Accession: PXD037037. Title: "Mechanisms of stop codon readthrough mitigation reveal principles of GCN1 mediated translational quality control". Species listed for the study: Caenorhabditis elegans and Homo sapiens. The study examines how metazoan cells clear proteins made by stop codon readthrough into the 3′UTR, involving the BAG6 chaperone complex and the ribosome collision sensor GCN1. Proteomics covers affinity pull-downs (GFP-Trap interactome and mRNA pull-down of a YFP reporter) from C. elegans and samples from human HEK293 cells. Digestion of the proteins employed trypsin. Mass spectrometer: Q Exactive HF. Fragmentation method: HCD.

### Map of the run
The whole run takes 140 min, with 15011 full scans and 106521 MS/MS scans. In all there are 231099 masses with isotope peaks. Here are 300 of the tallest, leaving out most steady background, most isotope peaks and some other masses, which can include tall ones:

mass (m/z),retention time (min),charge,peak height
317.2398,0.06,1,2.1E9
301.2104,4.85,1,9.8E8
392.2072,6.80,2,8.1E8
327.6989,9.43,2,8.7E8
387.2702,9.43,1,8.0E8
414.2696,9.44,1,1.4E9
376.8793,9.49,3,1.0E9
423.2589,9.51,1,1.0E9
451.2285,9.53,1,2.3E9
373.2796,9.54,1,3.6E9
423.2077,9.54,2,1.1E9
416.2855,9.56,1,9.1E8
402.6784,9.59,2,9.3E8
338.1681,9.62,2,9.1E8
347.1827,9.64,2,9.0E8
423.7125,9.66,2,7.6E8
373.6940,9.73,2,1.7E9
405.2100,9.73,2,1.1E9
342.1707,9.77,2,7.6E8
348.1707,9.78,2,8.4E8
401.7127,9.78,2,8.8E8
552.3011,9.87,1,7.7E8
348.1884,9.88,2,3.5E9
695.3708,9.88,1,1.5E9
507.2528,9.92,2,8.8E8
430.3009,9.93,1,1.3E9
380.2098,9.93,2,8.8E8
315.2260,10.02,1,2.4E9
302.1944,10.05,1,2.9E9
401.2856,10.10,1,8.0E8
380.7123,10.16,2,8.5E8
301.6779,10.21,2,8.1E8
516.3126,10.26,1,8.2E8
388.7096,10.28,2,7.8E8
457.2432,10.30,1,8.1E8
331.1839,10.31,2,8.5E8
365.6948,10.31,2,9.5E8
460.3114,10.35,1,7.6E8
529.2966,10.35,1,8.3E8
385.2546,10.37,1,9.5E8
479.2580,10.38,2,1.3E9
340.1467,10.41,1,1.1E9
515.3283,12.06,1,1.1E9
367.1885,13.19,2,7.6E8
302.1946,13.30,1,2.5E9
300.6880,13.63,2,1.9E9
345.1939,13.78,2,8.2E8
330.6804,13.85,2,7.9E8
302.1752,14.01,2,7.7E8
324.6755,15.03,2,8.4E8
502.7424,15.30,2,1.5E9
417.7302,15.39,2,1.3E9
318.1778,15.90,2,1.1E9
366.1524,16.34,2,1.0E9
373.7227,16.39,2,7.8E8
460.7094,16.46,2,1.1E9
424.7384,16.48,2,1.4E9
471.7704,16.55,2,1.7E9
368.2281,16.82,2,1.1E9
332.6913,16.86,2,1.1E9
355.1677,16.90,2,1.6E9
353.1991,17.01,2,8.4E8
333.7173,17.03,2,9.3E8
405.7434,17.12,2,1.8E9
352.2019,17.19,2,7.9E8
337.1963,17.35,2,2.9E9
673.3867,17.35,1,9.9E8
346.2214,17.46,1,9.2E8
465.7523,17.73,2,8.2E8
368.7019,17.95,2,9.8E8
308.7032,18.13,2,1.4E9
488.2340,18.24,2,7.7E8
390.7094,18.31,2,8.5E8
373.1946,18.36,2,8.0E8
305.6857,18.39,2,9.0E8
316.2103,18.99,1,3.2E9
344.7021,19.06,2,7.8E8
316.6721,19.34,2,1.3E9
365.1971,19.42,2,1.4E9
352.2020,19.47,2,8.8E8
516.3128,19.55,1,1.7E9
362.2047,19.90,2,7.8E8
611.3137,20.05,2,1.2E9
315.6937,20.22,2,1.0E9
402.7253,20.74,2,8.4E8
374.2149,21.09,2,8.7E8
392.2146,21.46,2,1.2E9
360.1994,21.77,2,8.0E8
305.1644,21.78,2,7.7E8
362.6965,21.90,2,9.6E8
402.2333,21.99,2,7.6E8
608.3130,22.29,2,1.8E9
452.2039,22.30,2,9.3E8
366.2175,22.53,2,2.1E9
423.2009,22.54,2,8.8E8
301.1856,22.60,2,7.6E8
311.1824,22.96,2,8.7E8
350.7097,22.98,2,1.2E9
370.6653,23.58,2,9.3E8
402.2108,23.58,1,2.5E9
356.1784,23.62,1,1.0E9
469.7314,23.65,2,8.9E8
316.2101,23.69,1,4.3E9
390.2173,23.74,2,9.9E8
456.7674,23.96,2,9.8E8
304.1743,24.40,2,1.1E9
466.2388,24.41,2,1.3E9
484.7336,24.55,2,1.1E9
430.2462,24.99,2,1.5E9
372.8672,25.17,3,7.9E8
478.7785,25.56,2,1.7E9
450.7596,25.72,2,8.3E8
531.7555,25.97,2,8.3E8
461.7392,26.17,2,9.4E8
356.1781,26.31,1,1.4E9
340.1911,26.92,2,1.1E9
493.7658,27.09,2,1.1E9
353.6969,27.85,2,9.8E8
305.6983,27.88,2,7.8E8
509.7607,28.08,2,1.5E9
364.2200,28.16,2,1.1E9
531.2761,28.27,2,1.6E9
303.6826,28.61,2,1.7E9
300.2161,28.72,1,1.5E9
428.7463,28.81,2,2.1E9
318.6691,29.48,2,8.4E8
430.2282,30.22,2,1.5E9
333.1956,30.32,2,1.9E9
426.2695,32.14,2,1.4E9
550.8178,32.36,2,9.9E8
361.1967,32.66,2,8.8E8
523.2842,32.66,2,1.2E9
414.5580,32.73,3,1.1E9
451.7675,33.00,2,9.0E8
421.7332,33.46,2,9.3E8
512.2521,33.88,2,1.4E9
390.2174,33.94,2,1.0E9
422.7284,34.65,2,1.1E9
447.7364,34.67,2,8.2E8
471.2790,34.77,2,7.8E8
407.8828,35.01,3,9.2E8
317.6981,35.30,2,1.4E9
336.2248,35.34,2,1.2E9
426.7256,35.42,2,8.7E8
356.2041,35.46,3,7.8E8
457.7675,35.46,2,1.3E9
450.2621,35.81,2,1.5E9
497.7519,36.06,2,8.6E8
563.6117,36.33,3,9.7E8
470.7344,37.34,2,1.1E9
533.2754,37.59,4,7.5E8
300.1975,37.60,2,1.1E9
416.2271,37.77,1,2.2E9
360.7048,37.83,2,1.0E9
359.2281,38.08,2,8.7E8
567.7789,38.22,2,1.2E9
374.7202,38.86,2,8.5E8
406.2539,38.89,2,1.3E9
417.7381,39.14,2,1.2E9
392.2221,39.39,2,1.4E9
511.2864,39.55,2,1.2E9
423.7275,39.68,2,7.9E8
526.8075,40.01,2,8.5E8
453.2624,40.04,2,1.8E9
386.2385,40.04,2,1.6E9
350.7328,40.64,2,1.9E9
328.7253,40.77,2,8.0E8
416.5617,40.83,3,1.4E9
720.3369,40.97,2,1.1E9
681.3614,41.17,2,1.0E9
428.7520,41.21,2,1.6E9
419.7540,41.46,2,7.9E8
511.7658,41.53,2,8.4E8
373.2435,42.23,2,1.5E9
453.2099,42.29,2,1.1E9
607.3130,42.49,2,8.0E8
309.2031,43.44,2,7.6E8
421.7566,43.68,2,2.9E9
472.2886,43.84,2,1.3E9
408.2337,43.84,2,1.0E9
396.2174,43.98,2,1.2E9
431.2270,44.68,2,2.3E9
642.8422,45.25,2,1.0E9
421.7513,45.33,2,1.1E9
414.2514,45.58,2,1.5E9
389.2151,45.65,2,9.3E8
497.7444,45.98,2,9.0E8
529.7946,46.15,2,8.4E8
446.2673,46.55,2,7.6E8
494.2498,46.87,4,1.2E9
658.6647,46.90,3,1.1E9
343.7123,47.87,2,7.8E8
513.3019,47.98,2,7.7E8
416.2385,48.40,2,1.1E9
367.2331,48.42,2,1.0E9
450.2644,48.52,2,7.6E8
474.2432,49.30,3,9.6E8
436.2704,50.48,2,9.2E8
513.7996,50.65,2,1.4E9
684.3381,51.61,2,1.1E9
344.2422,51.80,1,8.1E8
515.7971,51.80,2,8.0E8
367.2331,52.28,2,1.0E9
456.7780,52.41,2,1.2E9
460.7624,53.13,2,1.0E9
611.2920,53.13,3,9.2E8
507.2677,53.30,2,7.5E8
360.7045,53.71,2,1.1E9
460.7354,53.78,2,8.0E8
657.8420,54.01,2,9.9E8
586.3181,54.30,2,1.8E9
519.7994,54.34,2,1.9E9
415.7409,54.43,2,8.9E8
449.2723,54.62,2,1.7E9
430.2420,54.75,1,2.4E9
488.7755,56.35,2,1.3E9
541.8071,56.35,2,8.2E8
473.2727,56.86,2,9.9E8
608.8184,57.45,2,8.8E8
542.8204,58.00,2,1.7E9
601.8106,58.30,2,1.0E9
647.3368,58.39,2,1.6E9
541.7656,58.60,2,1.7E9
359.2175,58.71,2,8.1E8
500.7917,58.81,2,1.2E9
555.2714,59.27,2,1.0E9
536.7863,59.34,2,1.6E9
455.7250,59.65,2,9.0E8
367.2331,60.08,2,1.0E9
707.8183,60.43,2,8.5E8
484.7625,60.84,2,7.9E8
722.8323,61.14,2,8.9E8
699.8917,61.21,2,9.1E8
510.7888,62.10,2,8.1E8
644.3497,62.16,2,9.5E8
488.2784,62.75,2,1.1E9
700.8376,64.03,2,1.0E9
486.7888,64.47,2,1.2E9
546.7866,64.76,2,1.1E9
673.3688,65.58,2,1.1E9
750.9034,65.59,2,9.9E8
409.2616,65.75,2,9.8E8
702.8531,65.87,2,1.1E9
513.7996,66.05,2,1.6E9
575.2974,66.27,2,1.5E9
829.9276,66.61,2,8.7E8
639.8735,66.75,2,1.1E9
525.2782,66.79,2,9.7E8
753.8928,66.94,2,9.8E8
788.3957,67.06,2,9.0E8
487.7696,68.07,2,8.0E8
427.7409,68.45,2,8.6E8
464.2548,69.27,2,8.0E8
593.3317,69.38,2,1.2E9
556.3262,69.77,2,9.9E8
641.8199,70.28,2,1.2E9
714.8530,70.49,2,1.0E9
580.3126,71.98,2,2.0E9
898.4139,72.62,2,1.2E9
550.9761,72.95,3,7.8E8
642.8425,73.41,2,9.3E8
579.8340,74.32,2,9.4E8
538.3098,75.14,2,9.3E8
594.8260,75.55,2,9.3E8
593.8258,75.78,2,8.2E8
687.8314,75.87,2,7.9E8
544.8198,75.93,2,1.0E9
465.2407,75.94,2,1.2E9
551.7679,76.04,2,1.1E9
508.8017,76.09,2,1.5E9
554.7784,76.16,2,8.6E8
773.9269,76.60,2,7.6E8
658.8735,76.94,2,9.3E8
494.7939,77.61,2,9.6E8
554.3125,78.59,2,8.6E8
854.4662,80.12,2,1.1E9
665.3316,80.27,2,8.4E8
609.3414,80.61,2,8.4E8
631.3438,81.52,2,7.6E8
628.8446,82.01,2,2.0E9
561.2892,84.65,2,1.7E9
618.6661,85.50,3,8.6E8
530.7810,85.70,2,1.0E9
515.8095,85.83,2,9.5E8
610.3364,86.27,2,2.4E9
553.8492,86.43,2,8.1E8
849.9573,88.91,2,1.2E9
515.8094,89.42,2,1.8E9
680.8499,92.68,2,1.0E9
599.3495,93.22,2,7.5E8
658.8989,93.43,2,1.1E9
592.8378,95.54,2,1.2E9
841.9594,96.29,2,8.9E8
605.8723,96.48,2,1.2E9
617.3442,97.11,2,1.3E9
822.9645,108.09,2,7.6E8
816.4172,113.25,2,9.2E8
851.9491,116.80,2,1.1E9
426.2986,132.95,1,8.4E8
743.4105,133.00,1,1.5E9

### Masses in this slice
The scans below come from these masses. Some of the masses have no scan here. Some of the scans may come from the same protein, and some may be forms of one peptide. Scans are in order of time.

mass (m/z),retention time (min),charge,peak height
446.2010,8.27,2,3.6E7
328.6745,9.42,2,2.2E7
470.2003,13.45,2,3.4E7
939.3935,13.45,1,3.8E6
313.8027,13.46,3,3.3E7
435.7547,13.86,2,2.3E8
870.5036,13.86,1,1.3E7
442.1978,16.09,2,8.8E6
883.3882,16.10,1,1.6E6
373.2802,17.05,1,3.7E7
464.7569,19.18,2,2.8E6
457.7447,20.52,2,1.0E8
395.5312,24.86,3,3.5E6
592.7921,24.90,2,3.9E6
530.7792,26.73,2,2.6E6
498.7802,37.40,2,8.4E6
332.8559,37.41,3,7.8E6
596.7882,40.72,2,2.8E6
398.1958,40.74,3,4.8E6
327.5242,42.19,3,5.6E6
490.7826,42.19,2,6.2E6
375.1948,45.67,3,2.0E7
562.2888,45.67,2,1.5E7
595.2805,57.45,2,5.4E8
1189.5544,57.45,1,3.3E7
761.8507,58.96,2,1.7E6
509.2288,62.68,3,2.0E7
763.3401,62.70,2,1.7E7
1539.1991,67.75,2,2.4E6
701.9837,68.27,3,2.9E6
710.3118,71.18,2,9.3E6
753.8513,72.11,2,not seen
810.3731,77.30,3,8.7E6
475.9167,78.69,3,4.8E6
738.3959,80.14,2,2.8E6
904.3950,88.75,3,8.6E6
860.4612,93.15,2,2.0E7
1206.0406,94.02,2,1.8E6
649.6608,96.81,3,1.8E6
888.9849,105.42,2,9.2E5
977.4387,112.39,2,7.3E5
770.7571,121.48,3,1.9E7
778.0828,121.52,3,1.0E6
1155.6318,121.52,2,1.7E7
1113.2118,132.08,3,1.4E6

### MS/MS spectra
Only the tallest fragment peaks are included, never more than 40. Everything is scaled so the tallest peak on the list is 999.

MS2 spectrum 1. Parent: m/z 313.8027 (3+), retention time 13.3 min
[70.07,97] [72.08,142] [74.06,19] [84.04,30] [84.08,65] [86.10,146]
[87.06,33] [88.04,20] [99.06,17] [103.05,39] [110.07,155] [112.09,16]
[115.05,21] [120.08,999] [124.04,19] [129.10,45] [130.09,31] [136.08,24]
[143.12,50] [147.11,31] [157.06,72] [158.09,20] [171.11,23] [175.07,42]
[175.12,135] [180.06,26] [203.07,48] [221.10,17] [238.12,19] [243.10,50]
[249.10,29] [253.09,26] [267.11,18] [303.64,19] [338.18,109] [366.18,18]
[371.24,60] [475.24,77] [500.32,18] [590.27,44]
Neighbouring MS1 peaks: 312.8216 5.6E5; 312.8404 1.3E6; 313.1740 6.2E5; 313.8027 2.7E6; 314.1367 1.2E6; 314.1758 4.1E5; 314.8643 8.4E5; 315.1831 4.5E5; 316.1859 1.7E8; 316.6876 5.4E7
Annotation: y1 +R (175.12) | y2 +Y (338.18) | y3 +H (475.24) | y3++ (238.12) | y4 +D (590.27) | y1-NH3 (158.09) | internal SD-CO (175.07) | internal SD (203.07) | internal DH (253.09) | D immonium (88.04) | H immonium (110.07) | R-NH3 immonium (112.09) | F immonium (120.08) | Y immonium (136.08)
Match: FSDDHYR
Confidence: 95%

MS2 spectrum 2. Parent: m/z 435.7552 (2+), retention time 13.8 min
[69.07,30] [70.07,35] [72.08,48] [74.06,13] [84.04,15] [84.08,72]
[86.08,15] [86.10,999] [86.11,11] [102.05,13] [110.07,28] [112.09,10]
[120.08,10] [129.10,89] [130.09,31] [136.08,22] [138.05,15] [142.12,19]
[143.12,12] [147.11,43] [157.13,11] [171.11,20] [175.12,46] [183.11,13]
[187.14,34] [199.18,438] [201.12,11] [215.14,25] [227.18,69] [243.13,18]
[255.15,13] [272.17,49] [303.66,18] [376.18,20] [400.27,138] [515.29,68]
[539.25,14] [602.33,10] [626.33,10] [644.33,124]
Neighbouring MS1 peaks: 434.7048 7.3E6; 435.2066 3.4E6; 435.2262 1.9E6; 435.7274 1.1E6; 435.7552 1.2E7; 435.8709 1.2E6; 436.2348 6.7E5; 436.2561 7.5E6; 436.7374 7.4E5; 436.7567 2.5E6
Annotation: y1 +R (175.12) | y2 +P (272.17) | y3 +K (400.27) | y4 +D (515.29) | y5 +E (644.33) | b2 +LI (227.18) | y2-NH3 (255.15) | y5-H2O (626.33) | a2 (199.18) | internal IE-CO (215.14) | internal IE (243.13) | P immonium (70.07) | E-H2O immonium (84.04) | K-NH3 immonium (84.08) | L/I immonium (86.10) | E immonium (102.05) | R-NH3 immonium (112.09)
Match: LIEDKPR
Confidence: 98%

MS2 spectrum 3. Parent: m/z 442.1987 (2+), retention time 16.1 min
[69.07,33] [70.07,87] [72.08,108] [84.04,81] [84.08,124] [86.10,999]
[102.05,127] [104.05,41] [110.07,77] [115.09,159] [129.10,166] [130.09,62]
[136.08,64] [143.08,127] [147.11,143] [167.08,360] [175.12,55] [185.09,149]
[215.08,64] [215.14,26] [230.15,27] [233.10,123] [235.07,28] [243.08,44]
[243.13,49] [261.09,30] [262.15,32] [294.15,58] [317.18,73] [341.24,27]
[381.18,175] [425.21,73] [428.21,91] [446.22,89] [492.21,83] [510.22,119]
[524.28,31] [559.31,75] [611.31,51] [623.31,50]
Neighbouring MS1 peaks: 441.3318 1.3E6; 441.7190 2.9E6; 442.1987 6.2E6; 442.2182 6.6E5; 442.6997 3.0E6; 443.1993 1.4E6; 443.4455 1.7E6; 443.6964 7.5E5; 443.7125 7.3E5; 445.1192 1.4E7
Annotation: y1 +K (147.11) | y2 +M[+15.9949] (294.15) | y3 +S (381.18) | y4 +E (510.22) | y5 +I (623.31) | b2 +EM (261.09) | y1-H2O (129.10) | y1-NH3 (130.09) | y2-CH4SO (230.15) | y3-CH4SO (317.18) | y4-CH4SO (446.22) | y4-H2O (492.21) | y5-CH4SO (559.31) | b2-H2O (243.08) | a1 (102.05) | a2 (233.10) | internal IE-CO (215.14) | internal SM[+15.9949] (235.07) | internal IE (243.13) | E-H2O immonium (84.04) | K-NH3 immonium (84.08) | L/I immonium (86.10) | M immonium (104.05)
Match: EMIESM[+15.9949]K
Confidence: 95%

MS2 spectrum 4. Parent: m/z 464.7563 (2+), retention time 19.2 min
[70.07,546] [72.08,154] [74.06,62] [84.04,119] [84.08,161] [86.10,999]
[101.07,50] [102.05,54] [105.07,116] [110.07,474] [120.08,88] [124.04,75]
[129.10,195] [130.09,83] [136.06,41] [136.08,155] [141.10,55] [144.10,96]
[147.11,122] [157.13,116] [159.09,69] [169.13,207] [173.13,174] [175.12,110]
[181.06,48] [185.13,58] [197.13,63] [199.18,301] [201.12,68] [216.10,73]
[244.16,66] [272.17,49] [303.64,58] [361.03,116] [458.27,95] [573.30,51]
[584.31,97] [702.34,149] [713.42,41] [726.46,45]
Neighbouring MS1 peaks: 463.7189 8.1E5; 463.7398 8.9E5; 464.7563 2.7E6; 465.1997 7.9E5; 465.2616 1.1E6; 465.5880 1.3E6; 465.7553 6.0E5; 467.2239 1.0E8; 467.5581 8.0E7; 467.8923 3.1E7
Relative to scan 2, this peptide measures about 58.00 Da heavier. The peaks in common include scan 2's y1 and y2. Moved by the same mass: scan 2's y3 to 458.27, y4 to 573.30, y5 to 702.34.
Annotation: y1 +R (175.12) | y2 +P (272.17) | y3 +K[+58.0055] (458.27) | y4 +D (573.30) | y5 +E (702.34) | a2 (199.18) | P immonium (70.07) | E-H2O immonium (84.04) | L/I immonium (86.10) | E immonium (102.05)
Match: LIEDK[+58.0055]PR
Confidence: 75%

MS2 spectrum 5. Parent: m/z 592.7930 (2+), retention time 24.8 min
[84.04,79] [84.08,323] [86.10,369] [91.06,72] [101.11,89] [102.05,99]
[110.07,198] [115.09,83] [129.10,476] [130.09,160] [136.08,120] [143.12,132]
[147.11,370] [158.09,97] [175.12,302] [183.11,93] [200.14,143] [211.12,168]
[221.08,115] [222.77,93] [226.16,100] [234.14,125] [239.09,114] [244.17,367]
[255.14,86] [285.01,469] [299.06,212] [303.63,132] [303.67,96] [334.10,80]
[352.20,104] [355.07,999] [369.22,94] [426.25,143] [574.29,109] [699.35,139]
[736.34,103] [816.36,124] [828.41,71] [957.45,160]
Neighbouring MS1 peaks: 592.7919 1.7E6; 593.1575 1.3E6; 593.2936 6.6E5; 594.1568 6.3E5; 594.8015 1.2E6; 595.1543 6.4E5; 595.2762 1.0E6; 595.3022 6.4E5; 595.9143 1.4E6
Annotation: y1 +R (175.12) | y3 +PP (369.22) | y4 +G (426.25) | y6 +SW (699.35) | y7 +E (828.41) | y8 +E (957.45) | b7 (816.36) | y1-NH3 (158.09) | y2-NH3 (255.14) | y3-NH3 (352.20) | b2-NH3 (211.12) | E-H2O immonium (84.04) | E immonium (102.05)
Match: AREESWGPPR
Confidence: 99%

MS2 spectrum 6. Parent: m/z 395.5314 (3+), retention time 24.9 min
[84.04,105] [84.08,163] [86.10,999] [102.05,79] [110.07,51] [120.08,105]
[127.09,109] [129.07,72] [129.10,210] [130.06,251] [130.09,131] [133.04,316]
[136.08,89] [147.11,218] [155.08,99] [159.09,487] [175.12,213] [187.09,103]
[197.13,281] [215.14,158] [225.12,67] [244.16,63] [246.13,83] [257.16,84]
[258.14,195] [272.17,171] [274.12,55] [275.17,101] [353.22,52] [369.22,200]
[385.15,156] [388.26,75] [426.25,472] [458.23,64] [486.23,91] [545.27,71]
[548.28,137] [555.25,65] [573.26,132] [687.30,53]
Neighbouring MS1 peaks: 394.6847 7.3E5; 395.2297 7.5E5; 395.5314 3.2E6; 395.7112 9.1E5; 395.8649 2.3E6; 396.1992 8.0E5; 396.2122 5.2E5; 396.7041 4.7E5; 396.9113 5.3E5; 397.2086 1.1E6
The same neutral mass as scan 5, in a different charge state and at about the same time. The peaks in common include scan 5's y1, y3 and y4.
Annotation: y1 +R (175.12) | y2 +P (272.17) | y3 +P (369.22) | y4 +G (426.25) | b4 (486.23) | b5 +S (573.26) | b5-H2O (555.25) | a4 (458.23) | a5 (545.27) | E-H2O immonium (84.04) | E immonium (102.05) | W immonium (159.09)
Match: AREESWGPPR
Confidence: 99%

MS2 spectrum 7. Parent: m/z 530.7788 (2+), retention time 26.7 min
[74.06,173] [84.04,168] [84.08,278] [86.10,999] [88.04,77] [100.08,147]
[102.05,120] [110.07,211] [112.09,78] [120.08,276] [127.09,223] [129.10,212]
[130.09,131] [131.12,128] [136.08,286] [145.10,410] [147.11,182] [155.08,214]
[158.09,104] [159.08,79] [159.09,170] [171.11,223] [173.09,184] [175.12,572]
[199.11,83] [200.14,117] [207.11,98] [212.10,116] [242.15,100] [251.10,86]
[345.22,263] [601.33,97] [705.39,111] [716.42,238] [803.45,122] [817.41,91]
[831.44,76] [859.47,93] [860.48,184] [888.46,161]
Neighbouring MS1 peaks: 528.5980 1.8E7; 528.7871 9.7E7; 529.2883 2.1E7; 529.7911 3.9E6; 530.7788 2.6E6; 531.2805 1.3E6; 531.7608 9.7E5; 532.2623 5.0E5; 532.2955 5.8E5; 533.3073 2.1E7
Annotation: y1 +R (175.12) | y3 +GL (345.22) | y5 +WK[+57.0215] (716.42) | y6 +D (831.44) | y7 +G (888.46) | b2 +AT (173.09) | y1-NH3 (158.09) | b2-H2O (155.08) | b3-H2O (212.10) | a2 (145.10) | internal TG (159.08) | internal GL (171.11) | T immonium (74.06) | L/I immonium (86.10) | D immonium (88.04) | R-NH3 immonium (112.09) | W immonium (159.09)
Match: ATGDWK[+57.0215]GLR
Confidence: 75%

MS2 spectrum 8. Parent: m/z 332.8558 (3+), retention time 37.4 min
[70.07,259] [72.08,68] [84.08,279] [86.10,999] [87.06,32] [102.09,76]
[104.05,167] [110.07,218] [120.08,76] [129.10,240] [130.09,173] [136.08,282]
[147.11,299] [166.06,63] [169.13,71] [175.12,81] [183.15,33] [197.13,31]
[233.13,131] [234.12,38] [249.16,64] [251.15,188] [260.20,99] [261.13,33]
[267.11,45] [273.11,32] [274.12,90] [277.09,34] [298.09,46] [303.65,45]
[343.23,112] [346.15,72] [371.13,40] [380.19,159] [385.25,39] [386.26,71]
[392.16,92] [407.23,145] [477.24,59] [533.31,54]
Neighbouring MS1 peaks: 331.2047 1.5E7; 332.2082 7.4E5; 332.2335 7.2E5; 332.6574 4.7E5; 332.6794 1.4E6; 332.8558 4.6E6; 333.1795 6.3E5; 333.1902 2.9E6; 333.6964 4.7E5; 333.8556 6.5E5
Annotation: y1 +K (147.11) | y2 +L (260.20) | y3 +M[+15.9949] (407.23) | b2 +IH (251.15) | b3 +E (380.19) | b4 +P (477.24) | y1-H2O (129.10) | y1-NH3 (130.09) | y3-CH4SO (343.23) | internal IM[+15.9949]-CO (233.13) | internal IM[+15.9949] (261.13) | internal HE (267.11) | P immonium (70.07) | K-NH3 immonium (84.08) | L/I immonium (86.10) | M immonium (104.05) | H immonium (110.07)
Match: IHEPIM[+15.9949]LK
Confidence: 99%

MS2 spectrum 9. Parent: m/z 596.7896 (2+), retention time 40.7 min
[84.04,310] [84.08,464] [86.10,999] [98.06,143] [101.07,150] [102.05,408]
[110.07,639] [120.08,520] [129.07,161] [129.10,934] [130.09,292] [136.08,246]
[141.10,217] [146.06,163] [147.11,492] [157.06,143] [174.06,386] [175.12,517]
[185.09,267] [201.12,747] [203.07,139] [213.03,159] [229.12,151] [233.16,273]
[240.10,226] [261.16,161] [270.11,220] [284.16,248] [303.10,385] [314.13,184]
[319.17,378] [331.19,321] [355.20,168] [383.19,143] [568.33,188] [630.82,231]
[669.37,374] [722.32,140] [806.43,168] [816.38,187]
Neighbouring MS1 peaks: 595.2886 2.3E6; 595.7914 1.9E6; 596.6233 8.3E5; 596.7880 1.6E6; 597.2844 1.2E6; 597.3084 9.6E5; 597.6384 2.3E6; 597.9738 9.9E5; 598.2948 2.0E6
Annotation: y1 +R (175.12) | y4 +FVF (568.33) | y5 +T (669.37) | y6 +H (806.43) | b2-H2O (240.10) | a1 (102.05) | E-H2O immonium (84.04) | Q immonium (101.07) | H immonium (110.07) | F immonium (120.08)
Match: EQEHTFVFR
Confidence: 99%

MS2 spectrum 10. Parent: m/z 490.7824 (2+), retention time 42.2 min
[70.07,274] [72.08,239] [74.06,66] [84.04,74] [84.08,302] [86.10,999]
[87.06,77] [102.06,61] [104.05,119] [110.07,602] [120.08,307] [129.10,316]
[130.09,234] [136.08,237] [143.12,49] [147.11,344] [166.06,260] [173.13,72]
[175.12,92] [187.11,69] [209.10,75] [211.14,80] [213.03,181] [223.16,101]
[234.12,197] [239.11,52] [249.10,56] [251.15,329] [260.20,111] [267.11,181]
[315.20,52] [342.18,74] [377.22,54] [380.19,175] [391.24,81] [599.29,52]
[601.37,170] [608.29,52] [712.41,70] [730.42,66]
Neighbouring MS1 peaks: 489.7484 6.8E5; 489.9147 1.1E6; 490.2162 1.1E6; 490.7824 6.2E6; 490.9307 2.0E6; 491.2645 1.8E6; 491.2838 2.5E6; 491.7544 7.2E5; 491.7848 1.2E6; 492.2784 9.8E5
Relative to scan 8, the neutral mass is about 16.00 Da lighter. Recurring here: that scan's b2, b3, y1 and y2. Moved by the same mass: scan 8's y3 to 391.24.
Annotation: y1 +K (147.11) | y2 +L (260.20) | y3 +M (391.24) | y5 +PI (601.37) | y6 +E (730.42) | b2 +IH (251.15) | b3 +E (380.19) | y1-H2O (129.10) | y1-NH3 (130.09) | y6-H2O (712.41) | a2 (223.16) | internal PI (211.14) | internal HE-CO (239.11) | internal HE-H2O (249.10) | internal HE (267.11) | internal PIM (342.18) | P immonium (70.07) | E-H2O immonium (84.04) | K-NH3 immonium (84.08) | L/I immonium (86.10) | E immonium (102.06) | M immonium (104.05) | H immonium (110.07)
Match: IHEPIMLK
Confidence: 99%

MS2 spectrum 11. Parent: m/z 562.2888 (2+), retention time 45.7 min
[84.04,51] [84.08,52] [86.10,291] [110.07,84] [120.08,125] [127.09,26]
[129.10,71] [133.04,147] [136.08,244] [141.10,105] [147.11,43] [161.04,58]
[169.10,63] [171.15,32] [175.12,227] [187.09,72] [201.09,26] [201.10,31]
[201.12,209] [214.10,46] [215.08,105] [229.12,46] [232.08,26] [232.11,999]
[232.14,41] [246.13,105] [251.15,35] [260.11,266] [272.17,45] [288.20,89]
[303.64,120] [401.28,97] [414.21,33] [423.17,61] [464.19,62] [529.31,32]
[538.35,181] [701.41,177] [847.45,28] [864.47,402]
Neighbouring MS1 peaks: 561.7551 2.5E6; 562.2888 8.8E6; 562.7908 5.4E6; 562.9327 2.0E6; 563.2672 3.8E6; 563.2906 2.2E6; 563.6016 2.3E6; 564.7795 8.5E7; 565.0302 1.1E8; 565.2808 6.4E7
Annotation: y1 +R (175.12) | y2 +L (288.20) | y3 +I (401.28) | y4 +H (538.35) | y5 +Y (701.41) | y6 +Y (864.47) | b2 +C[+57.0215]V (260.11) | b3 +Y (423.17) | y6-NH3 (847.45) | a1 (133.04) | a2 (232.11) | internal HI (251.15) | internal YHI (414.21) | internal YYH (464.19) | L/I immonium (86.10) | H immonium (110.07) | Y immonium (136.08)
Match: C[+57.0215]VYYHILR
Confidence: 99%

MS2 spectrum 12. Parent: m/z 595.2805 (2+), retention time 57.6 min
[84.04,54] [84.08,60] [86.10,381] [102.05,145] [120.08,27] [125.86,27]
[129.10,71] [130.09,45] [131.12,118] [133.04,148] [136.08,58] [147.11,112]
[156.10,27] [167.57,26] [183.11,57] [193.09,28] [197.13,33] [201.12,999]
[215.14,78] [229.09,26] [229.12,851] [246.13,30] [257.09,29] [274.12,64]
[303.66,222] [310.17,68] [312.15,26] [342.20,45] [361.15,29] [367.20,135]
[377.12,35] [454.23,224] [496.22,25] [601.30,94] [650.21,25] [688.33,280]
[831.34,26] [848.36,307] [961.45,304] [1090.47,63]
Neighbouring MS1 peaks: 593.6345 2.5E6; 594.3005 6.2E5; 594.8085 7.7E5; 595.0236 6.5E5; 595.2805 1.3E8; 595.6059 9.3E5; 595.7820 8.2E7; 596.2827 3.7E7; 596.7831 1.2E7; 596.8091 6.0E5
Annotation: y1 +K (147.11) | y2 +Y (310.17) | y3 +G (367.20) | y4 +S (454.23) | y5 +F (601.30) | y6 +S (688.33) | y7 +C[+57.0215] (848.36) | y8 +L (961.45) | y9 +E (1090.47) | b2 +VE (229.12) | b3 +L (342.20) | y1-H2O (129.10) | y1-NH3 (130.09) | y7-NH3 (831.34) | a2 (201.12) | internal LC[+57.0215]-CO (246.13) | internal LC[+57.0215] (274.12) | internal LC[+57.0215]S (361.15) | E-H2O immonium (84.04) | K-NH3 immonium (84.08) | L/I immonium (86.10) | E immonium (102.05) | F immonium (120.08) | C(cam) immonium (133.04) | Y immonium (136.08)
Match: VELC[+57.0215]SFSGYK
Confidence: 99%

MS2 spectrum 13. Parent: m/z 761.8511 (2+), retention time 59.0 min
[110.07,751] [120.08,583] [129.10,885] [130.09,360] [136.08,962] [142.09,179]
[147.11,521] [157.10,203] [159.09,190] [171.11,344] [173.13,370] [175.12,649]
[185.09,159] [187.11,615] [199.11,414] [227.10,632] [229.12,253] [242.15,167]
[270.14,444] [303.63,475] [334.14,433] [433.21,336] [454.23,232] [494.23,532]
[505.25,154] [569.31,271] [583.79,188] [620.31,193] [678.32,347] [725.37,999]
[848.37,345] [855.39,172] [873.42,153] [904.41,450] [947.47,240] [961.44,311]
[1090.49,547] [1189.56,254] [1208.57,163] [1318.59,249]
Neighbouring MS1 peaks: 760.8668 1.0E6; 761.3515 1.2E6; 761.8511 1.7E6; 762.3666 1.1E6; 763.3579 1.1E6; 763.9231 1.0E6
Compared with scan 12, this peptide measures about 333.14 Da heavier. The peaks in common include that scan's y1, y4, y7, y8 and y9.
Annotation: y1 +K (147.11) | y4 +SGY (454.23) | y7 +C[+57.0215]SF (848.37) | y8 +L (961.44) | y9 +E (1090.49) | y10 +V (1189.56) | b2 +M[+15.9949]K[+58.0055] (334.14) | b3 +V (433.21) | y1-H2O (129.10) | y1-NH3 (130.09) | b2-CH4SO (270.14) | F immonium (120.08) | Y immonium (136.08)
Match: M[+15.9949]K[+58.0055]VELC[+57.0215]SFSGYK
Confidence: 75%

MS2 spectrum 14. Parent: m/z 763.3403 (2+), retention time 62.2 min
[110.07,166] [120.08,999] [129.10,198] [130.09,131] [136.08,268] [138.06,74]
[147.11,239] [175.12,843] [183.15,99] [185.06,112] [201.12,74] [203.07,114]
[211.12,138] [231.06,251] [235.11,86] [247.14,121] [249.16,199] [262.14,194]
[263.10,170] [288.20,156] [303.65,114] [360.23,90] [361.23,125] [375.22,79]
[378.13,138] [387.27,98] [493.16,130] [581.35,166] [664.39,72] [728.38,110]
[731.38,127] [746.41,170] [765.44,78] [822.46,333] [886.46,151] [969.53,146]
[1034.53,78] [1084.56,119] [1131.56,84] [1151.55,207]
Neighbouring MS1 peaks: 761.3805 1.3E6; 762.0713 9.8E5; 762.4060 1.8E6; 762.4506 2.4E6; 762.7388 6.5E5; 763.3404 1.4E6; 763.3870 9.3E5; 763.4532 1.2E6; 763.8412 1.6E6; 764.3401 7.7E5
Annotation: y1 +R (175.12) | y2 +I (288.20) | y3 +V (387.27) | y5 +GH (581.35) | y6 +M[+15.9949] (728.38) | y8 +GT (886.46) | b2 +DD (231.06) | b3 +F (378.13) | b4 +D (493.16) | y6-CH4SO (664.39) | y7-CH4SO (765.44) | y8-CH4SO (822.46) | y9-CH4SO (969.53) | a2 (203.07) | internal DF-CO (235.11) | internal DF (263.10) | H immonium (110.07) | F immonium (120.08)
Match: DDFDFGTM[+15.9949]GHVIR
Confidence: 99%

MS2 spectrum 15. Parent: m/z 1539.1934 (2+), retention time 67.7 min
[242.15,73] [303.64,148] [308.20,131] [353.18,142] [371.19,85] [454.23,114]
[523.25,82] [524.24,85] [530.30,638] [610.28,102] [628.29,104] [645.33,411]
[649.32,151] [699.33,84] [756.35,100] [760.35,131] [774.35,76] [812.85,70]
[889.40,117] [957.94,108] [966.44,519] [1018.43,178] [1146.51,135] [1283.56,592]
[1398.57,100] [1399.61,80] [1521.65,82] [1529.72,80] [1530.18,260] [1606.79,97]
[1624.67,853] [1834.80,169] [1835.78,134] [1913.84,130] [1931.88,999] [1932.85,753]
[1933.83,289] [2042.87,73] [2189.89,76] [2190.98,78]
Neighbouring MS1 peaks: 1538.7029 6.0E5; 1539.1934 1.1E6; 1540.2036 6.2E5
Annotation: y4 (530.30) | y5 +D (645.33) | y6 +D (760.35) | y7 +E (889.40) | y8 +E (1018.43) | y9 +Q (1146.51) | y10 +H (1283.56) | y11 +D (1398.57) | y13 +PE (1624.67) | y13++ (812.85) | y15 +PL (1834.80) | y16 +P (1931.88) | y16++ (966.44) | b3 +ELQ (371.19) | b8 (774.35) | y16-NH3++ (957.94) | y17-H2O (2042.87) | b3-H2O (353.18) | b4-H2O (454.23) | b6-H2O (628.29) | b7-H2O (699.33) | b8-H2O (756.35) | b18-NH3 (1913.84) | precursor-NH3++ (1530.18) | internal LQ (242.15) | internal PPL (308.20) | internal PPLPED (649.32)
Match: ELQTSSAGLEEPPLPEDHQEEDDNLQR via the M+1 peak
Confidence: 99%

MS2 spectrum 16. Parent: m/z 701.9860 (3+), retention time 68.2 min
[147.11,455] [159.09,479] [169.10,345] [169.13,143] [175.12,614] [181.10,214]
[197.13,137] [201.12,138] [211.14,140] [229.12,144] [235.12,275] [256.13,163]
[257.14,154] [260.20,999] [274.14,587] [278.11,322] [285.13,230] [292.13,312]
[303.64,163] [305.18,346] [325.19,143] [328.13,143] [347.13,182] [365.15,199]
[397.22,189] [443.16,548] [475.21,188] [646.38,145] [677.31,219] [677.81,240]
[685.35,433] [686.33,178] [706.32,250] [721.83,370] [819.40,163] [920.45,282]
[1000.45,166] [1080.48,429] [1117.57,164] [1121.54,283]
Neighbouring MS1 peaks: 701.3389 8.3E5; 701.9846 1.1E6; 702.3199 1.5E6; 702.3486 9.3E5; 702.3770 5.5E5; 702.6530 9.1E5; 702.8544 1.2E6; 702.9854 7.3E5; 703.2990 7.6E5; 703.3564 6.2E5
Annotation: y3 +PAS (274.14) | b2 +HP (235.12) | b8 (1000.45) | b13++ (721.83) | y3-H2O (256.13) | b12-H2O++ (677.31) | b12-NH3++ (677.81)
Match: HPH[+57.0215]DIIDDINSGAVEC[+57.0215]PAS
Confidence: 25%

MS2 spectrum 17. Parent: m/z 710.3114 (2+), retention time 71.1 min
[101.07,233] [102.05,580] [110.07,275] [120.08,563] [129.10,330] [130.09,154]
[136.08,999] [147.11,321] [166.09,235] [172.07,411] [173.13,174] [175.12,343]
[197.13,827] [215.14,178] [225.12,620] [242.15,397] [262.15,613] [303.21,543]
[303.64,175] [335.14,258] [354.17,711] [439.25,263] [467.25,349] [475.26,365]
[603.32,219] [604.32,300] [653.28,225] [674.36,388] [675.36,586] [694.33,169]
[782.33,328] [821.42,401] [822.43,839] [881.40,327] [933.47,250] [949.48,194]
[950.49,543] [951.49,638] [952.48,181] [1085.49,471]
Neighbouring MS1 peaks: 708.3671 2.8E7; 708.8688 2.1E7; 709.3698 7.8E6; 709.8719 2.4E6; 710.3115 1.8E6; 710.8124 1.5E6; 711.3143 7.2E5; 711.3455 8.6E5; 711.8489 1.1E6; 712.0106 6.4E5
Annotation: y1 +R (175.12) | y2 +S (262.15) | y5 +FED (653.28) | y6 +E (782.33) | y7 +V (881.40) | y9 +GF (1085.49) | b2 +NG (172.07) | b3 +Y (335.14) | E immonium (102.05) | F immonium (120.08) | Y immonium (136.08)
Match: NGYGFVEFEDSR
Confidence: 99%

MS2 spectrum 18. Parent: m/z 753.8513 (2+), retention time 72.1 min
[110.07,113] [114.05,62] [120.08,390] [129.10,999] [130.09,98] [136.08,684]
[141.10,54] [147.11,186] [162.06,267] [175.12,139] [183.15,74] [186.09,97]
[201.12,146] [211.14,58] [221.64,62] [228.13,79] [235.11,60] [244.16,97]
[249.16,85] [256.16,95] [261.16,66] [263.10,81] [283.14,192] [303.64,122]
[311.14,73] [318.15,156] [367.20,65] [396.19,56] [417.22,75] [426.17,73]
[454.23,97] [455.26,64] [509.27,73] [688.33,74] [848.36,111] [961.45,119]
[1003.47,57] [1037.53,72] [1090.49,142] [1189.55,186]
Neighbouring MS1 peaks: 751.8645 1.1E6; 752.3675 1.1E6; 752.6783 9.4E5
Relative to scan 12, this peptide measures about 317.14 Da heavier. Recurring here: scan 12's y1, y3, y4, y6, y7, y8 and y9.
Annotation: y1 +K (147.11) | y3 +GY (367.20) | y4 +S (454.23) | y6 +SF (688.33) | y7 +C[+57.0215] (848.36) | y8 +L (961.45) | y9 +E (1090.49) | y10 +V (1189.55) | b2 +[+42.0106]-M[+15.9949]K (318.15) | b3 +V (417.22) | y1-H2O (129.10) | y1-NH3 (130.09) | a1 (162.06) | internal SF (235.11) | F immonium (120.08) | Y immonium (136.08)
Match: [+42.0106]-M[+15.9949]KVELC[+57.0215]SFSGYK
Confidence: 99%

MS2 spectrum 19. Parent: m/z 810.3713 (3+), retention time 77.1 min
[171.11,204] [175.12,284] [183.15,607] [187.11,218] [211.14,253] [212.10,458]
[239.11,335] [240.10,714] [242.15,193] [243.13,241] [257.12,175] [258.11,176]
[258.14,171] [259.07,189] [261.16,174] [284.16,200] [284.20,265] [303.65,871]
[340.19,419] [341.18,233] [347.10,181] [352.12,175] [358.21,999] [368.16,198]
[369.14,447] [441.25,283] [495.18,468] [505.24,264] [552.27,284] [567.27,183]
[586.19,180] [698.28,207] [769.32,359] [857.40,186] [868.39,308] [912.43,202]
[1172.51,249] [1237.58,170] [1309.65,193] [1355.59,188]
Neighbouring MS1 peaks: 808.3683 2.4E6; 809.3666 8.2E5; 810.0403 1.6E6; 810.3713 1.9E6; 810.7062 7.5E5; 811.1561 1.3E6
Annotation: y2 +NK (261.16) | y3 +P (358.21) | y4 +M[+15.9949] (505.24) | y8 (912.43) | y10 +ME (1172.51) | b2 +QQ (257.12) | y3-NH3 (341.18) | y4-CH4SO (441.25) | b2-H2O (239.11) | b2-NH3 (240.10) | b3-H2O (368.16) | b3-NH3 (369.14) | b5-NH3 (586.19) | b6-H2O (698.28) | b7-H2O (769.32) | b8-H2O (868.39) | internal GI (171.11) | internal PN (212.10) | internal GIA (242.15) | internal LE (243.13) | internal QE (258.11) | internal IAV (284.20) | internal EC[+57.0215]G (347.10)
Match: QQEC[+57.0215]GIAVLEQMENHGVM[+15.9949]PNK via the M+1 peak
Confidence: 80%
Could also be: QQEC[+57.0215]GIAVLEQ[+0.9840]MENHGVM[+15.9949]PNK (5%)
The extra dalton could be deamidation or an isotope peak.

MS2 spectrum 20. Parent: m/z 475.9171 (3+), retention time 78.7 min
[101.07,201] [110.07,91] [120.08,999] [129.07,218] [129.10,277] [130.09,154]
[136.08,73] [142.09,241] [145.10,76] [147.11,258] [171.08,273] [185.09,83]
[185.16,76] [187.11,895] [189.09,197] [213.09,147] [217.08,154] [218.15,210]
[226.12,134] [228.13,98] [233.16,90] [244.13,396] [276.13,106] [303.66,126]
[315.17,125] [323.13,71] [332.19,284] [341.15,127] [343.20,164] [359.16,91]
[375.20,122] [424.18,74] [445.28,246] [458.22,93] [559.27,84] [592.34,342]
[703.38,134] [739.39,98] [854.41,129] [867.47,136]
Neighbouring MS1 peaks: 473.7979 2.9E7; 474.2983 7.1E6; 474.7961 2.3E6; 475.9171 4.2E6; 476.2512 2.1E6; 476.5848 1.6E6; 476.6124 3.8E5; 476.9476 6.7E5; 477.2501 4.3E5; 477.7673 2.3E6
Annotation: y1 +K (147.11) | y2 +A (218.15) | y3 +N (332.19) | y4 +L (445.28) | y5 +F (592.34) | y7 +FQ (867.47) | b2 +TD (217.08) | b5 +GK[+58.0055]V (559.27) | y1-H2O (129.10) | y1-NH3 (130.09) | y3-NH3 (315.17) | y6-NH3 (703.38) | a2 (189.09) | internal LN (228.13) | internal GK[+58.0055] (244.13) | internal FQ (276.13) | internal GK[+58.0055]V (343.20) | internal DGK[+58.0055] (359.16) | internal VFQ (375.20) | internal DGK[+58.0055]V (458.22) | Q immonium (101.07) | F immonium (120.08)
Match: TDGK[+58.0055]VFQFLNAK
Confidence: 70%

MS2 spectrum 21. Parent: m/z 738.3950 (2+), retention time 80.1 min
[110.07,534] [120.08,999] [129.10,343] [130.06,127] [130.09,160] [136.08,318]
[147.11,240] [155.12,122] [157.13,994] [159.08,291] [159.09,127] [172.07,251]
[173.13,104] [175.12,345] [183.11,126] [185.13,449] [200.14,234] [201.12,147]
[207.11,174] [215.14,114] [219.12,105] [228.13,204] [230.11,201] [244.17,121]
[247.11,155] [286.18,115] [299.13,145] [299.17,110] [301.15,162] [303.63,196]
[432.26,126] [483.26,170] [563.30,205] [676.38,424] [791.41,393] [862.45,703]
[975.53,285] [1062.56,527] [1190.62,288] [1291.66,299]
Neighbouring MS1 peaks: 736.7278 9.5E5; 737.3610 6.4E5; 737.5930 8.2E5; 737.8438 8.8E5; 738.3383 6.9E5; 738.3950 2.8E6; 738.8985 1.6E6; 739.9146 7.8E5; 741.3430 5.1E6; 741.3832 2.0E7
Annotation: y1 +R (175.12) | y3 +AK[+58.0055] (432.26) | y4 +M (563.30) | y5 +I (676.38) | y6 +D (791.41) | y7 +A (862.45) | y8 +L (975.53) | y9 +S (1062.56) | y11 +GA (1190.62) | y12 +T (1291.66) | b2 +AI (185.13) | b3 +T (286.18) | b6-H2O (483.26) | a2 (157.13) | internal TG (159.08) | internal SL-CO (173.13) | internal SL-H2O (183.11) | internal SL (201.12) | internal IT (215.14) | internal TGA (230.11)
Match: AITGASLADIMAK[+58.0055]R
Confidence: 75%

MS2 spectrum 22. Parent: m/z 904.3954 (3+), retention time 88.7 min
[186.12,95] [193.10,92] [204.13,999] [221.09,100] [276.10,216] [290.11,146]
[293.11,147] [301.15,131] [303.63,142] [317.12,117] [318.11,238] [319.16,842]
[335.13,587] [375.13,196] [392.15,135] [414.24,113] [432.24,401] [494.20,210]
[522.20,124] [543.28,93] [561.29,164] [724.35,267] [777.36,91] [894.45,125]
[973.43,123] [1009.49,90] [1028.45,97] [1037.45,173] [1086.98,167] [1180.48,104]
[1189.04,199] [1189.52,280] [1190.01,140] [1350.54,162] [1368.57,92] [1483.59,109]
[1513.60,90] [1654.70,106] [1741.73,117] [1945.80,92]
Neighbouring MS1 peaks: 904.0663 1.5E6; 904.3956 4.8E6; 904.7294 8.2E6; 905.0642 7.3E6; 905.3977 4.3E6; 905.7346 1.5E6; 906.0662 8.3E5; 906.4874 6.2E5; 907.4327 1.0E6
Annotation: y2 +GK (204.13) | y3 +N[+0.9840] (319.16) | y4 +L (432.24) | y5 +E (561.29) | y6 +Y (724.35) | y8 +AV (894.45) | y9 +D (1009.49) | y14++ (777.36) | y18++ (1037.45) | y19++ +V (1086.98) | y21++ +GF (1189.04) | b3 +NGY (335.13) | b4 +G (392.15) | y2-H2O (186.12) | y3-H2O (301.15) | y4-H2O (414.24) | y5-H2O (543.28) | y18-H2O++ (1028.45) | b3-H2O (317.12) | b3-NH3 (318.11) | b4-NH3 (375.13) | b5-NH3 (522.20) | internal GY-CO (193.10) | internal GY (221.09) | internal YE (293.11)
Match: NGYGFVEFEDSRDADDAVYELN[+0.9840]GK
Confidence: 99%

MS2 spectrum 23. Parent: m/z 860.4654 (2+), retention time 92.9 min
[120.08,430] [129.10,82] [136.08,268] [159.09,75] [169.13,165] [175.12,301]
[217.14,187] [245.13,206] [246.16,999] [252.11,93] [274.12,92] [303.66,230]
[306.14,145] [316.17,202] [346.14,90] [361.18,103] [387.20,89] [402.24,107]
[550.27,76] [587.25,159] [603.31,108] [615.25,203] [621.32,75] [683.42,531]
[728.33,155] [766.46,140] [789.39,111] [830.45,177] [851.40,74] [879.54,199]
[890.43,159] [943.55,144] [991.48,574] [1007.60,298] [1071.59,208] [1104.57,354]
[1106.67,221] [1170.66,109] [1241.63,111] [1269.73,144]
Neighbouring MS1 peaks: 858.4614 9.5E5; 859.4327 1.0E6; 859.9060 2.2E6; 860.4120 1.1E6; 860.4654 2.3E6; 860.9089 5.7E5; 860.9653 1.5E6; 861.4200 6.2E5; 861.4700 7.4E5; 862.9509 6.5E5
Annotation: y1 +R (175.12) | y3 +VQ (402.24) | y6 +PAL (683.42) | y7 +M[+15.9949] (830.45) | y8 +L (943.55) | y9 +Q (1071.59) | y10 +V (1170.66) | b2 +LM (245.13) | b3 +A (316.17) | b4 +A (387.20) | b5 +Y (550.27) | y7-CH4SO (766.46) | y8-CH4SO (879.54) | y10-CH4SO (1106.67) | y11-CH4SO (1269.73) | a2 (217.14) | internal MAA (274.12) | internal AAY (306.14) | Y immonium (136.08)
Match: LMAAYVQLM[+15.9949]PALVQR
Confidence: 99%
Likely also present: DTFNHLTTWLEDAR (2+, m/z 859.91): y2 (246.16) | y3 (361.18) | y5 (603.31) | b5 (615.25) | b6 (728.33) | y6 (789.39) | y7 (890.43) | y8 (991.48) | y9 (1104.57) | y10 (1241.63)

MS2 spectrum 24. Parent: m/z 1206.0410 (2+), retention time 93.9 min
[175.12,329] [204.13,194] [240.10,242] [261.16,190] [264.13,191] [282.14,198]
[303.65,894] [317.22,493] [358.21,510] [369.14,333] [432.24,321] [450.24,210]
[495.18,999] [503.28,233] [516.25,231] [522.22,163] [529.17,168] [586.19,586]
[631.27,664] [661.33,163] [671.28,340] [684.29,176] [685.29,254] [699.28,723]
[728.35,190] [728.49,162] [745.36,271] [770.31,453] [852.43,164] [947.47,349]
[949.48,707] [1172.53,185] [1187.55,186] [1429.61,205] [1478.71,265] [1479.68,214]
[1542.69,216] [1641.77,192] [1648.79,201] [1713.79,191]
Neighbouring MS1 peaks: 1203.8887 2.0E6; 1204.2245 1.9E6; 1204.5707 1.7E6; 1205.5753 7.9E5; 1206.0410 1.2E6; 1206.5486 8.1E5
Annotation: y2 +NK (261.16) | y3 +P (358.21) | y6 +GVM[+15.9949] (661.33) | y12 (1429.61) | y13 +L (1542.69) | y14 +V (1641.77) | b2 +[-17.0265]-QQ (240.10) | b3 +E (369.14) | b4 +C[+57.0215] (529.17) | b5 +G (586.19) | b6 +I (699.28) | b7 +A (770.31) | a6 (671.28)
Match: [-17.0265]-QQEC[+57.0215]GIAVLEQMENHGVM[+15.9949]PNK
Confidence: 95%

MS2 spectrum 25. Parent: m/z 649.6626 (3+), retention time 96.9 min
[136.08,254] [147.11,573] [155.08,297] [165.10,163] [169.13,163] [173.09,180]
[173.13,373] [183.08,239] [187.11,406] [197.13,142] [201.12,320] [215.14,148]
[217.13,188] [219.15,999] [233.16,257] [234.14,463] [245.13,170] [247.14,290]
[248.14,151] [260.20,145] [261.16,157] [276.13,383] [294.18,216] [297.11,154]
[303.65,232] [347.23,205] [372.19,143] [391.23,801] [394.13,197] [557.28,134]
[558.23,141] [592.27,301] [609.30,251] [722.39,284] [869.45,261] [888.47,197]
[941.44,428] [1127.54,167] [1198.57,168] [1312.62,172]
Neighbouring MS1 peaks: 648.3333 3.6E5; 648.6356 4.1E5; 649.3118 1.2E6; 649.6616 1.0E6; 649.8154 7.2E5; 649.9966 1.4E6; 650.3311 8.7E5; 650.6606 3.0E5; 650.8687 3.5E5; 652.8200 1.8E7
Annotation: y1 +K (147.11) | y2 +S (234.14) | y3 +L (347.23) | y8 (941.44) | y9 +K[+58.0055] (1127.54) | y10 +A (1198.57) | y11 +N (1312.62) | b2 +VF (247.14) | a2 (219.15)
Match: VFQFLNAK[+58.0055]C[+57.0215]ESAFLSK
Confidence: 75%

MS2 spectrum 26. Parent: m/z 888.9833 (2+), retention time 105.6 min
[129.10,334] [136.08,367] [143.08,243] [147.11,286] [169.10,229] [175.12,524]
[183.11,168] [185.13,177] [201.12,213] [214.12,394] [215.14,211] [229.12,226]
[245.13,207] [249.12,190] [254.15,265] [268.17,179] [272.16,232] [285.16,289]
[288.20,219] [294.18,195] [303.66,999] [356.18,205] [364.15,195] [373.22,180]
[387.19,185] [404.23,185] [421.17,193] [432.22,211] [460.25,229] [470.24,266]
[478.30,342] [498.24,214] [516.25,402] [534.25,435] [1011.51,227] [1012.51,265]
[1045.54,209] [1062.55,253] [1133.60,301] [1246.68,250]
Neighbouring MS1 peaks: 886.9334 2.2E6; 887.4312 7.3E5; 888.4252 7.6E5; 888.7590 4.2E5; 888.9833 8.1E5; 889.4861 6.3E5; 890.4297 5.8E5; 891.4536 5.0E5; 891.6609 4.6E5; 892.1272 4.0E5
Annotation: y1 +K (147.11) | y2 +F (294.18) | y4 +AL (478.30) | y9 (1062.55) | y10 +A (1133.60) | y11 +L (1246.68) | b2 +AA (143.08) | b3 +A (214.12) | b4 +A (285.16) | b5 +F (432.22) | y1-H2O (129.10) | y9-NH3 (1045.54) | a5 (404.23)
Match: AAAAFVLANENNIALFK
Confidence: 99%

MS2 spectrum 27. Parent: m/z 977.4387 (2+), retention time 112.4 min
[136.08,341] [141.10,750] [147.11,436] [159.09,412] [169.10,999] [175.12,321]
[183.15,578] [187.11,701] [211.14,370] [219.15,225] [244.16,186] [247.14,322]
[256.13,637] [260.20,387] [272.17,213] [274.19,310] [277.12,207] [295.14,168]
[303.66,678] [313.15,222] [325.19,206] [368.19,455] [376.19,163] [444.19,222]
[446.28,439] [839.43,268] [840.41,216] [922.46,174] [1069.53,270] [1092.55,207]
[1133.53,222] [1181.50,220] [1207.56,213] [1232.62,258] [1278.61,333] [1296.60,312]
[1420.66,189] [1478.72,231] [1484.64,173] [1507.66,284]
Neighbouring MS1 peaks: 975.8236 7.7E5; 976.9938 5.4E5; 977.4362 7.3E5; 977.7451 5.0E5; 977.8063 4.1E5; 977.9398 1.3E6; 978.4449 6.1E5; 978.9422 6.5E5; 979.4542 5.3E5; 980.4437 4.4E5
Annotation: y1 +K (147.11) | y2 +L (260.20) | y3 +W (446.28) | y6 +TYE (839.43) | y8 +FM[+15.9949] (1133.53) | y9 +Y (1296.60) | y11 +GM (1484.64) | y8-CH4SO (1069.53) | y9-H2O (1278.61) | y11-CH4SO (1420.66) | a2 (187.11) | internal PAS (256.13) | internal PASG (313.15) | internal PASGM (444.19) | Y immonium (136.08) | W immonium (159.09)
Match: DVPASGMYFM[+15.9949]TYEWLK
Confidence: 90%

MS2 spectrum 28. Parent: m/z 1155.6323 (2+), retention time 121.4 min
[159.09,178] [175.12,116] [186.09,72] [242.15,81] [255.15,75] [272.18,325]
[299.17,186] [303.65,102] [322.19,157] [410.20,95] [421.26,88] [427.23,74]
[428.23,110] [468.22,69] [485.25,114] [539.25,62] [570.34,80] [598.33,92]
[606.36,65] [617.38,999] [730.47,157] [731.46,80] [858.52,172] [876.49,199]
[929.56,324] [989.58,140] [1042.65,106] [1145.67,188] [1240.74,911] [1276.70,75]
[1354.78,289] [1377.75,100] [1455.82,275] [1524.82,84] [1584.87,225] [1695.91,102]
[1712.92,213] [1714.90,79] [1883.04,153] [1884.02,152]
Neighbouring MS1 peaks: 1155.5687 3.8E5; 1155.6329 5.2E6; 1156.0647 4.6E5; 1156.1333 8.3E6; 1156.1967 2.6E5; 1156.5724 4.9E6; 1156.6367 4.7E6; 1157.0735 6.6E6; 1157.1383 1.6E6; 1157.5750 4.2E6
Annotation: y1 +R (175.12) | y2 +F (322.19) | y3 +V (421.26) | y5 +PV (617.38) | y7 +QI (858.52) | y8 +A (929.56) | y9 +L (1042.65) | y11 +PT (1240.74) | y12 +N (1354.78) | y13 +T (1455.82) | y14 +E (1584.87) | y15 +Q (1712.92) | y17 +GL (1883.04) | b3 +WIQ (428.23) | b4 +G (485.25) | b5 +L (598.33) | y15-NH3 (1695.91) | b4-NH3 (468.22) | a2 (272.18) | a5 (570.34) | internal QG (186.09) | internal IQ (242.15) | internal IQG (299.17) | internal QGLQ (427.23) | W immonium (159.09)
Match: WIQGLQETNPTLAQIPVVFR
Confidence: 99%
Likely also present: IVDDC[+57.0215]GGAFTMGVIGGGVFQAIK (2+, m/z 1156.57): y5 (606.36) | y9 (876.49) | y10 (989.58) | y12 (1145.67) | y13 (1276.70) | y14 (1377.75) | y15 (1524.82)

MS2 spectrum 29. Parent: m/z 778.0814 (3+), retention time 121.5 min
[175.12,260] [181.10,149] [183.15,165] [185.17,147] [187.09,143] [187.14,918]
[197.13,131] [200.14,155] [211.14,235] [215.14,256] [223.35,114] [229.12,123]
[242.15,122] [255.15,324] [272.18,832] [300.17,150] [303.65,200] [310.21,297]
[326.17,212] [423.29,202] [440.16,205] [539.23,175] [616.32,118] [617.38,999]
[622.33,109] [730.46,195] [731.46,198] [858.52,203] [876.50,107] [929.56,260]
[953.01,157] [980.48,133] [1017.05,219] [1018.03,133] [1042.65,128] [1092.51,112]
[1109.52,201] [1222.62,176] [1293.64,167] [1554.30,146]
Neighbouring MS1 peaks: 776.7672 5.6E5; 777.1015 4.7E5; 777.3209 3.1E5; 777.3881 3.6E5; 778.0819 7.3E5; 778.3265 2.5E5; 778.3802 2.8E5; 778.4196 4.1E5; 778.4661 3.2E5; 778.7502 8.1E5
Annotation: y1 +R (175.12) | y5 (617.38) | y6 +I (730.46) | y7 +Q (858.52) | y8 +A (929.56) | y9 +L (1042.65) | y17++ (953.01) | y18++ +Q (1017.05) | b2 +WI (300.17) | b9 (1092.51) | a2 (272.18) | internal IPV (310.21)
Match: WIQGLQETNPTLAQIPVVFR and a sodium ion in place of a proton (+21.982 Da), position not fixed by the fragments
Confidence: 40%

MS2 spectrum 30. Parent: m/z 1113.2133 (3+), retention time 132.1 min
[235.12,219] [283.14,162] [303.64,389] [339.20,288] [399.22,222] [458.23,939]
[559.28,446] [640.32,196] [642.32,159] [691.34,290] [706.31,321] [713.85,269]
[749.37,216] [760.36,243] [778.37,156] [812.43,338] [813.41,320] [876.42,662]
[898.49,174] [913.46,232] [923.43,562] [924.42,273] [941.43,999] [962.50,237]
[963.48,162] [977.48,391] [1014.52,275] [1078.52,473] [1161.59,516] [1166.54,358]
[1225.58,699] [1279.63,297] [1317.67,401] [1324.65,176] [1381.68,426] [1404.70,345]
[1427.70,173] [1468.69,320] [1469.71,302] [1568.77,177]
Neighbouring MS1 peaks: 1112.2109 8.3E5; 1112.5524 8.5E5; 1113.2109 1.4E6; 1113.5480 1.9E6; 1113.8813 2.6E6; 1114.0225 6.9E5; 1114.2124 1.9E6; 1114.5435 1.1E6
Annotation: y4 (458.23) | y5 +T (559.28) | y6 +M[+15.9949] (706.31) | y8 +GI (876.42) | y9 +T (977.48) | y10 +T (1078.52) | y11 +F (1225.58) | y12 +V (1324.65) | y13 +G (1381.68) | y14 +S (1468.69) | b2 +HP (235.12) | b6 (691.34) | b7 +S (778.37) | b8 +Y (941.43) | b10 +PQ (1166.54) | b11 +L (1279.63) | b11++ (640.32) | b12++ +F (713.85) | b13++ +A (749.37) | b14 +A (1568.77) | b15++ +G (813.41) | y6-CH4SO (642.32) | y8-CH4SO (812.43) | y10-CH4SO (1014.52) | y11-CH4SO (1161.59) | y13-CH4SO (1317.67) | y14-CH4SO (1404.70) | b7-H2O (760.36) | b8-H2O (923.43) | internal PQL (339.20)
Match: HPEDVLSYPQLFAAGMLSGVFTTGIM[+15.9949]TPGER
Confidence: 99%

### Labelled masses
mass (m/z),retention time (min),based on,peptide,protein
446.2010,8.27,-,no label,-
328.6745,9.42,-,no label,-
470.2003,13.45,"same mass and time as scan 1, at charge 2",FSDDHYR,NNT
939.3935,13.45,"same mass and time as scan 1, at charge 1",FSDDHYR,NNT
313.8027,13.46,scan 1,FSDDHYR,NNT
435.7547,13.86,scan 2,LIEDKPR,SRSF6
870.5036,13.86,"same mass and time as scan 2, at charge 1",LIEDKPR,SRSF6
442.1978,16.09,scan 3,EMIESM[+15.9949]K,NNT
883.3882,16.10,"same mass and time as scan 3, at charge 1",EMIESM[+15.9949]K,NNT
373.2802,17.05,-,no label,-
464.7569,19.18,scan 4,LIEDK[+58.0055]PR (uncertain),"SRSF6, if the peptide is right"
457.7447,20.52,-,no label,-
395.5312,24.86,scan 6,AREESWGPPR,EIF3A
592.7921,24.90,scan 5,AREESWGPPR,EIF3A
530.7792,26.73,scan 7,ATGDWK[+57.0215]GLR (uncertain),"RPL12, if the peptide is right"
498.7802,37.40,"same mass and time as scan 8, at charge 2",IHEPIM[+15.9949]LK,EIF3A
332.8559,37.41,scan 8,IHEPIM[+15.9949]LK,EIF3A
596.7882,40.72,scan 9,EQEHTFVFR,EPB41L5 (or a close relative)
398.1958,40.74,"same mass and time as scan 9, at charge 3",EQEHTFVFR,EPB41L5 (or a close relative)
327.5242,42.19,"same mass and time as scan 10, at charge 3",IHEPIMLK,EIF3A
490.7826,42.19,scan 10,IHEPIMLK,EIF3A
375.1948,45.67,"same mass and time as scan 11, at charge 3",C[+57.0215]VYYHILR,ECSIT
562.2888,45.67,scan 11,C[+57.0215]VYYHILR,ECSIT
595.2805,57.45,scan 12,VELC[+57.0215]SFSGYK,RPL24
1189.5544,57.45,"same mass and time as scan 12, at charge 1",VELC[+57.0215]SFSGYK,RPL24
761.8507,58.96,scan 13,M[+15.9949]K[+58.0055]VELC[+57.0215]SFSGYK (uncertain),"RPL24, if the peptide is right"
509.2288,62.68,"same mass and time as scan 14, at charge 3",DDFDFGTM[+15.9949]GHVIR,NNT
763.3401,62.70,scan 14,DDFDFGTM[+15.9949]GHVIR,NNT
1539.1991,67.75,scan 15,ELQTSSAGLEEPPLPEDHQEEDDNLQR via the M+1 peak,ECSIT
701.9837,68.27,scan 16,HPH[+57.0215]DIIDDINSGAVEC[+57.0215]PAS (only a guess),"RPL12, if the peptide is right"
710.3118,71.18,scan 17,NGYGFVEFEDSR,SRSF6
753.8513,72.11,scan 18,[+42.0106]-M[+15.9949]KVELC[+57.0215]SFSGYK,RPL24
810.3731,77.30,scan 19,QQEC[+57.0215]GIAVLEQMENHGVM[+15.9949]PNK via the M+1 peak (uncertain),ECSIT
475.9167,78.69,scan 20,TDGK[+58.0055]VFQFLNAK (uncertain),"RPL24, if the peptide is right"
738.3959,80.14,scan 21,AITGASLADIMAK[+58.0055]R (uncertain),"RPL24, if the peptide is right"
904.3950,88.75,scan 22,NGYGFVEFEDSRDADDAVYELN[+0.9840]GK,SRSF6
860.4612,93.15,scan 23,LMAAYVQLM[+15.9949]PALVQR,TIMM10B
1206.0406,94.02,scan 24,[-17.0265]-QQEC[+57.0215]GIAVLEQMENHGVM[+15.9949]PNK,ECSIT
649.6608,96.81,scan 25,VFQFLNAK[+58.0055]C[+57.0215]ESAFLSK (uncertain),"RPL24, if the peptide is right"
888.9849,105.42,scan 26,AAAAFVLANENNIALFK,RANBP6
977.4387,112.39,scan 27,DVPASGMYFM[+15.9949]TYEWLK,SLC25A20
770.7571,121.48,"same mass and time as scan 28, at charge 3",WIQGLQETNPTLAQIPVVFR,ECSIT
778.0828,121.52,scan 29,WIQGLQETNPTLAQIPVVFR + a sodium ion in place of a proton (+21.982 Da) (site open) (only a guess),"ECSIT, if the peptide is right"
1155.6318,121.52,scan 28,WIQGLQETNPTLAQIPVVFR,ECSIT
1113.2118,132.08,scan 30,HPEDVLSYPQLFAAGMLSGVFTTGIM[+15.9949]TPGER,SLC25A20

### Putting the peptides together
- Scans 1, 3 and 14: 3 peptides of NAD(P) transhydrogenase, mitochondrial (NNT, Q13423, Homo sapiens). These scans cover residues 101-107, 332-338 and 412-424 of its 1086 residues.
- Scans 2, 17 and 22: 3 peptides of Serine/arginine-rich splicing factor 6 (SRSF6, Q13247, Homo sapiens). These scans cover residues 35-58 and 178-184 of its 344 residues. Scan 4 may belong here too.
- Scans 5, 6, 8 and 10: 2 peptides of Eukaryotic translation initiation factor 3 subunit A (EIF3A, Q14152, Homo sapiens). These scans cover residues 46-53 and 1184-1193 of its 1382 residues.
- Scans 11, 15, 19, 24 and 28: 4 peptides of Evolutionarily conserved signaling intermediate in Toll pathway, mitochondrial (ECSIT, Q9BQ95, Homo sapiens). These scans cover residues 157-177, 299-306, 373-392 and 399-425 of its 431 residues. Scan 29 may belong here too.
- Scans 12 and 18: 2 peptides of Large ribosomal subunit protein eL24 (RPL24, P83731, Homo sapiens). These scans cover residues 1-12 of its 157 residues. Scans 13, 20, 21 and 25 may belong here too.
- Scans 27 and 30: 2 peptides of Mitochondrial carnitine/acylcarnitine carrier protein (SLC25A20, O43772, Homo sapiens). These scans cover residues 103-133 and 179-194 of its 301 residues.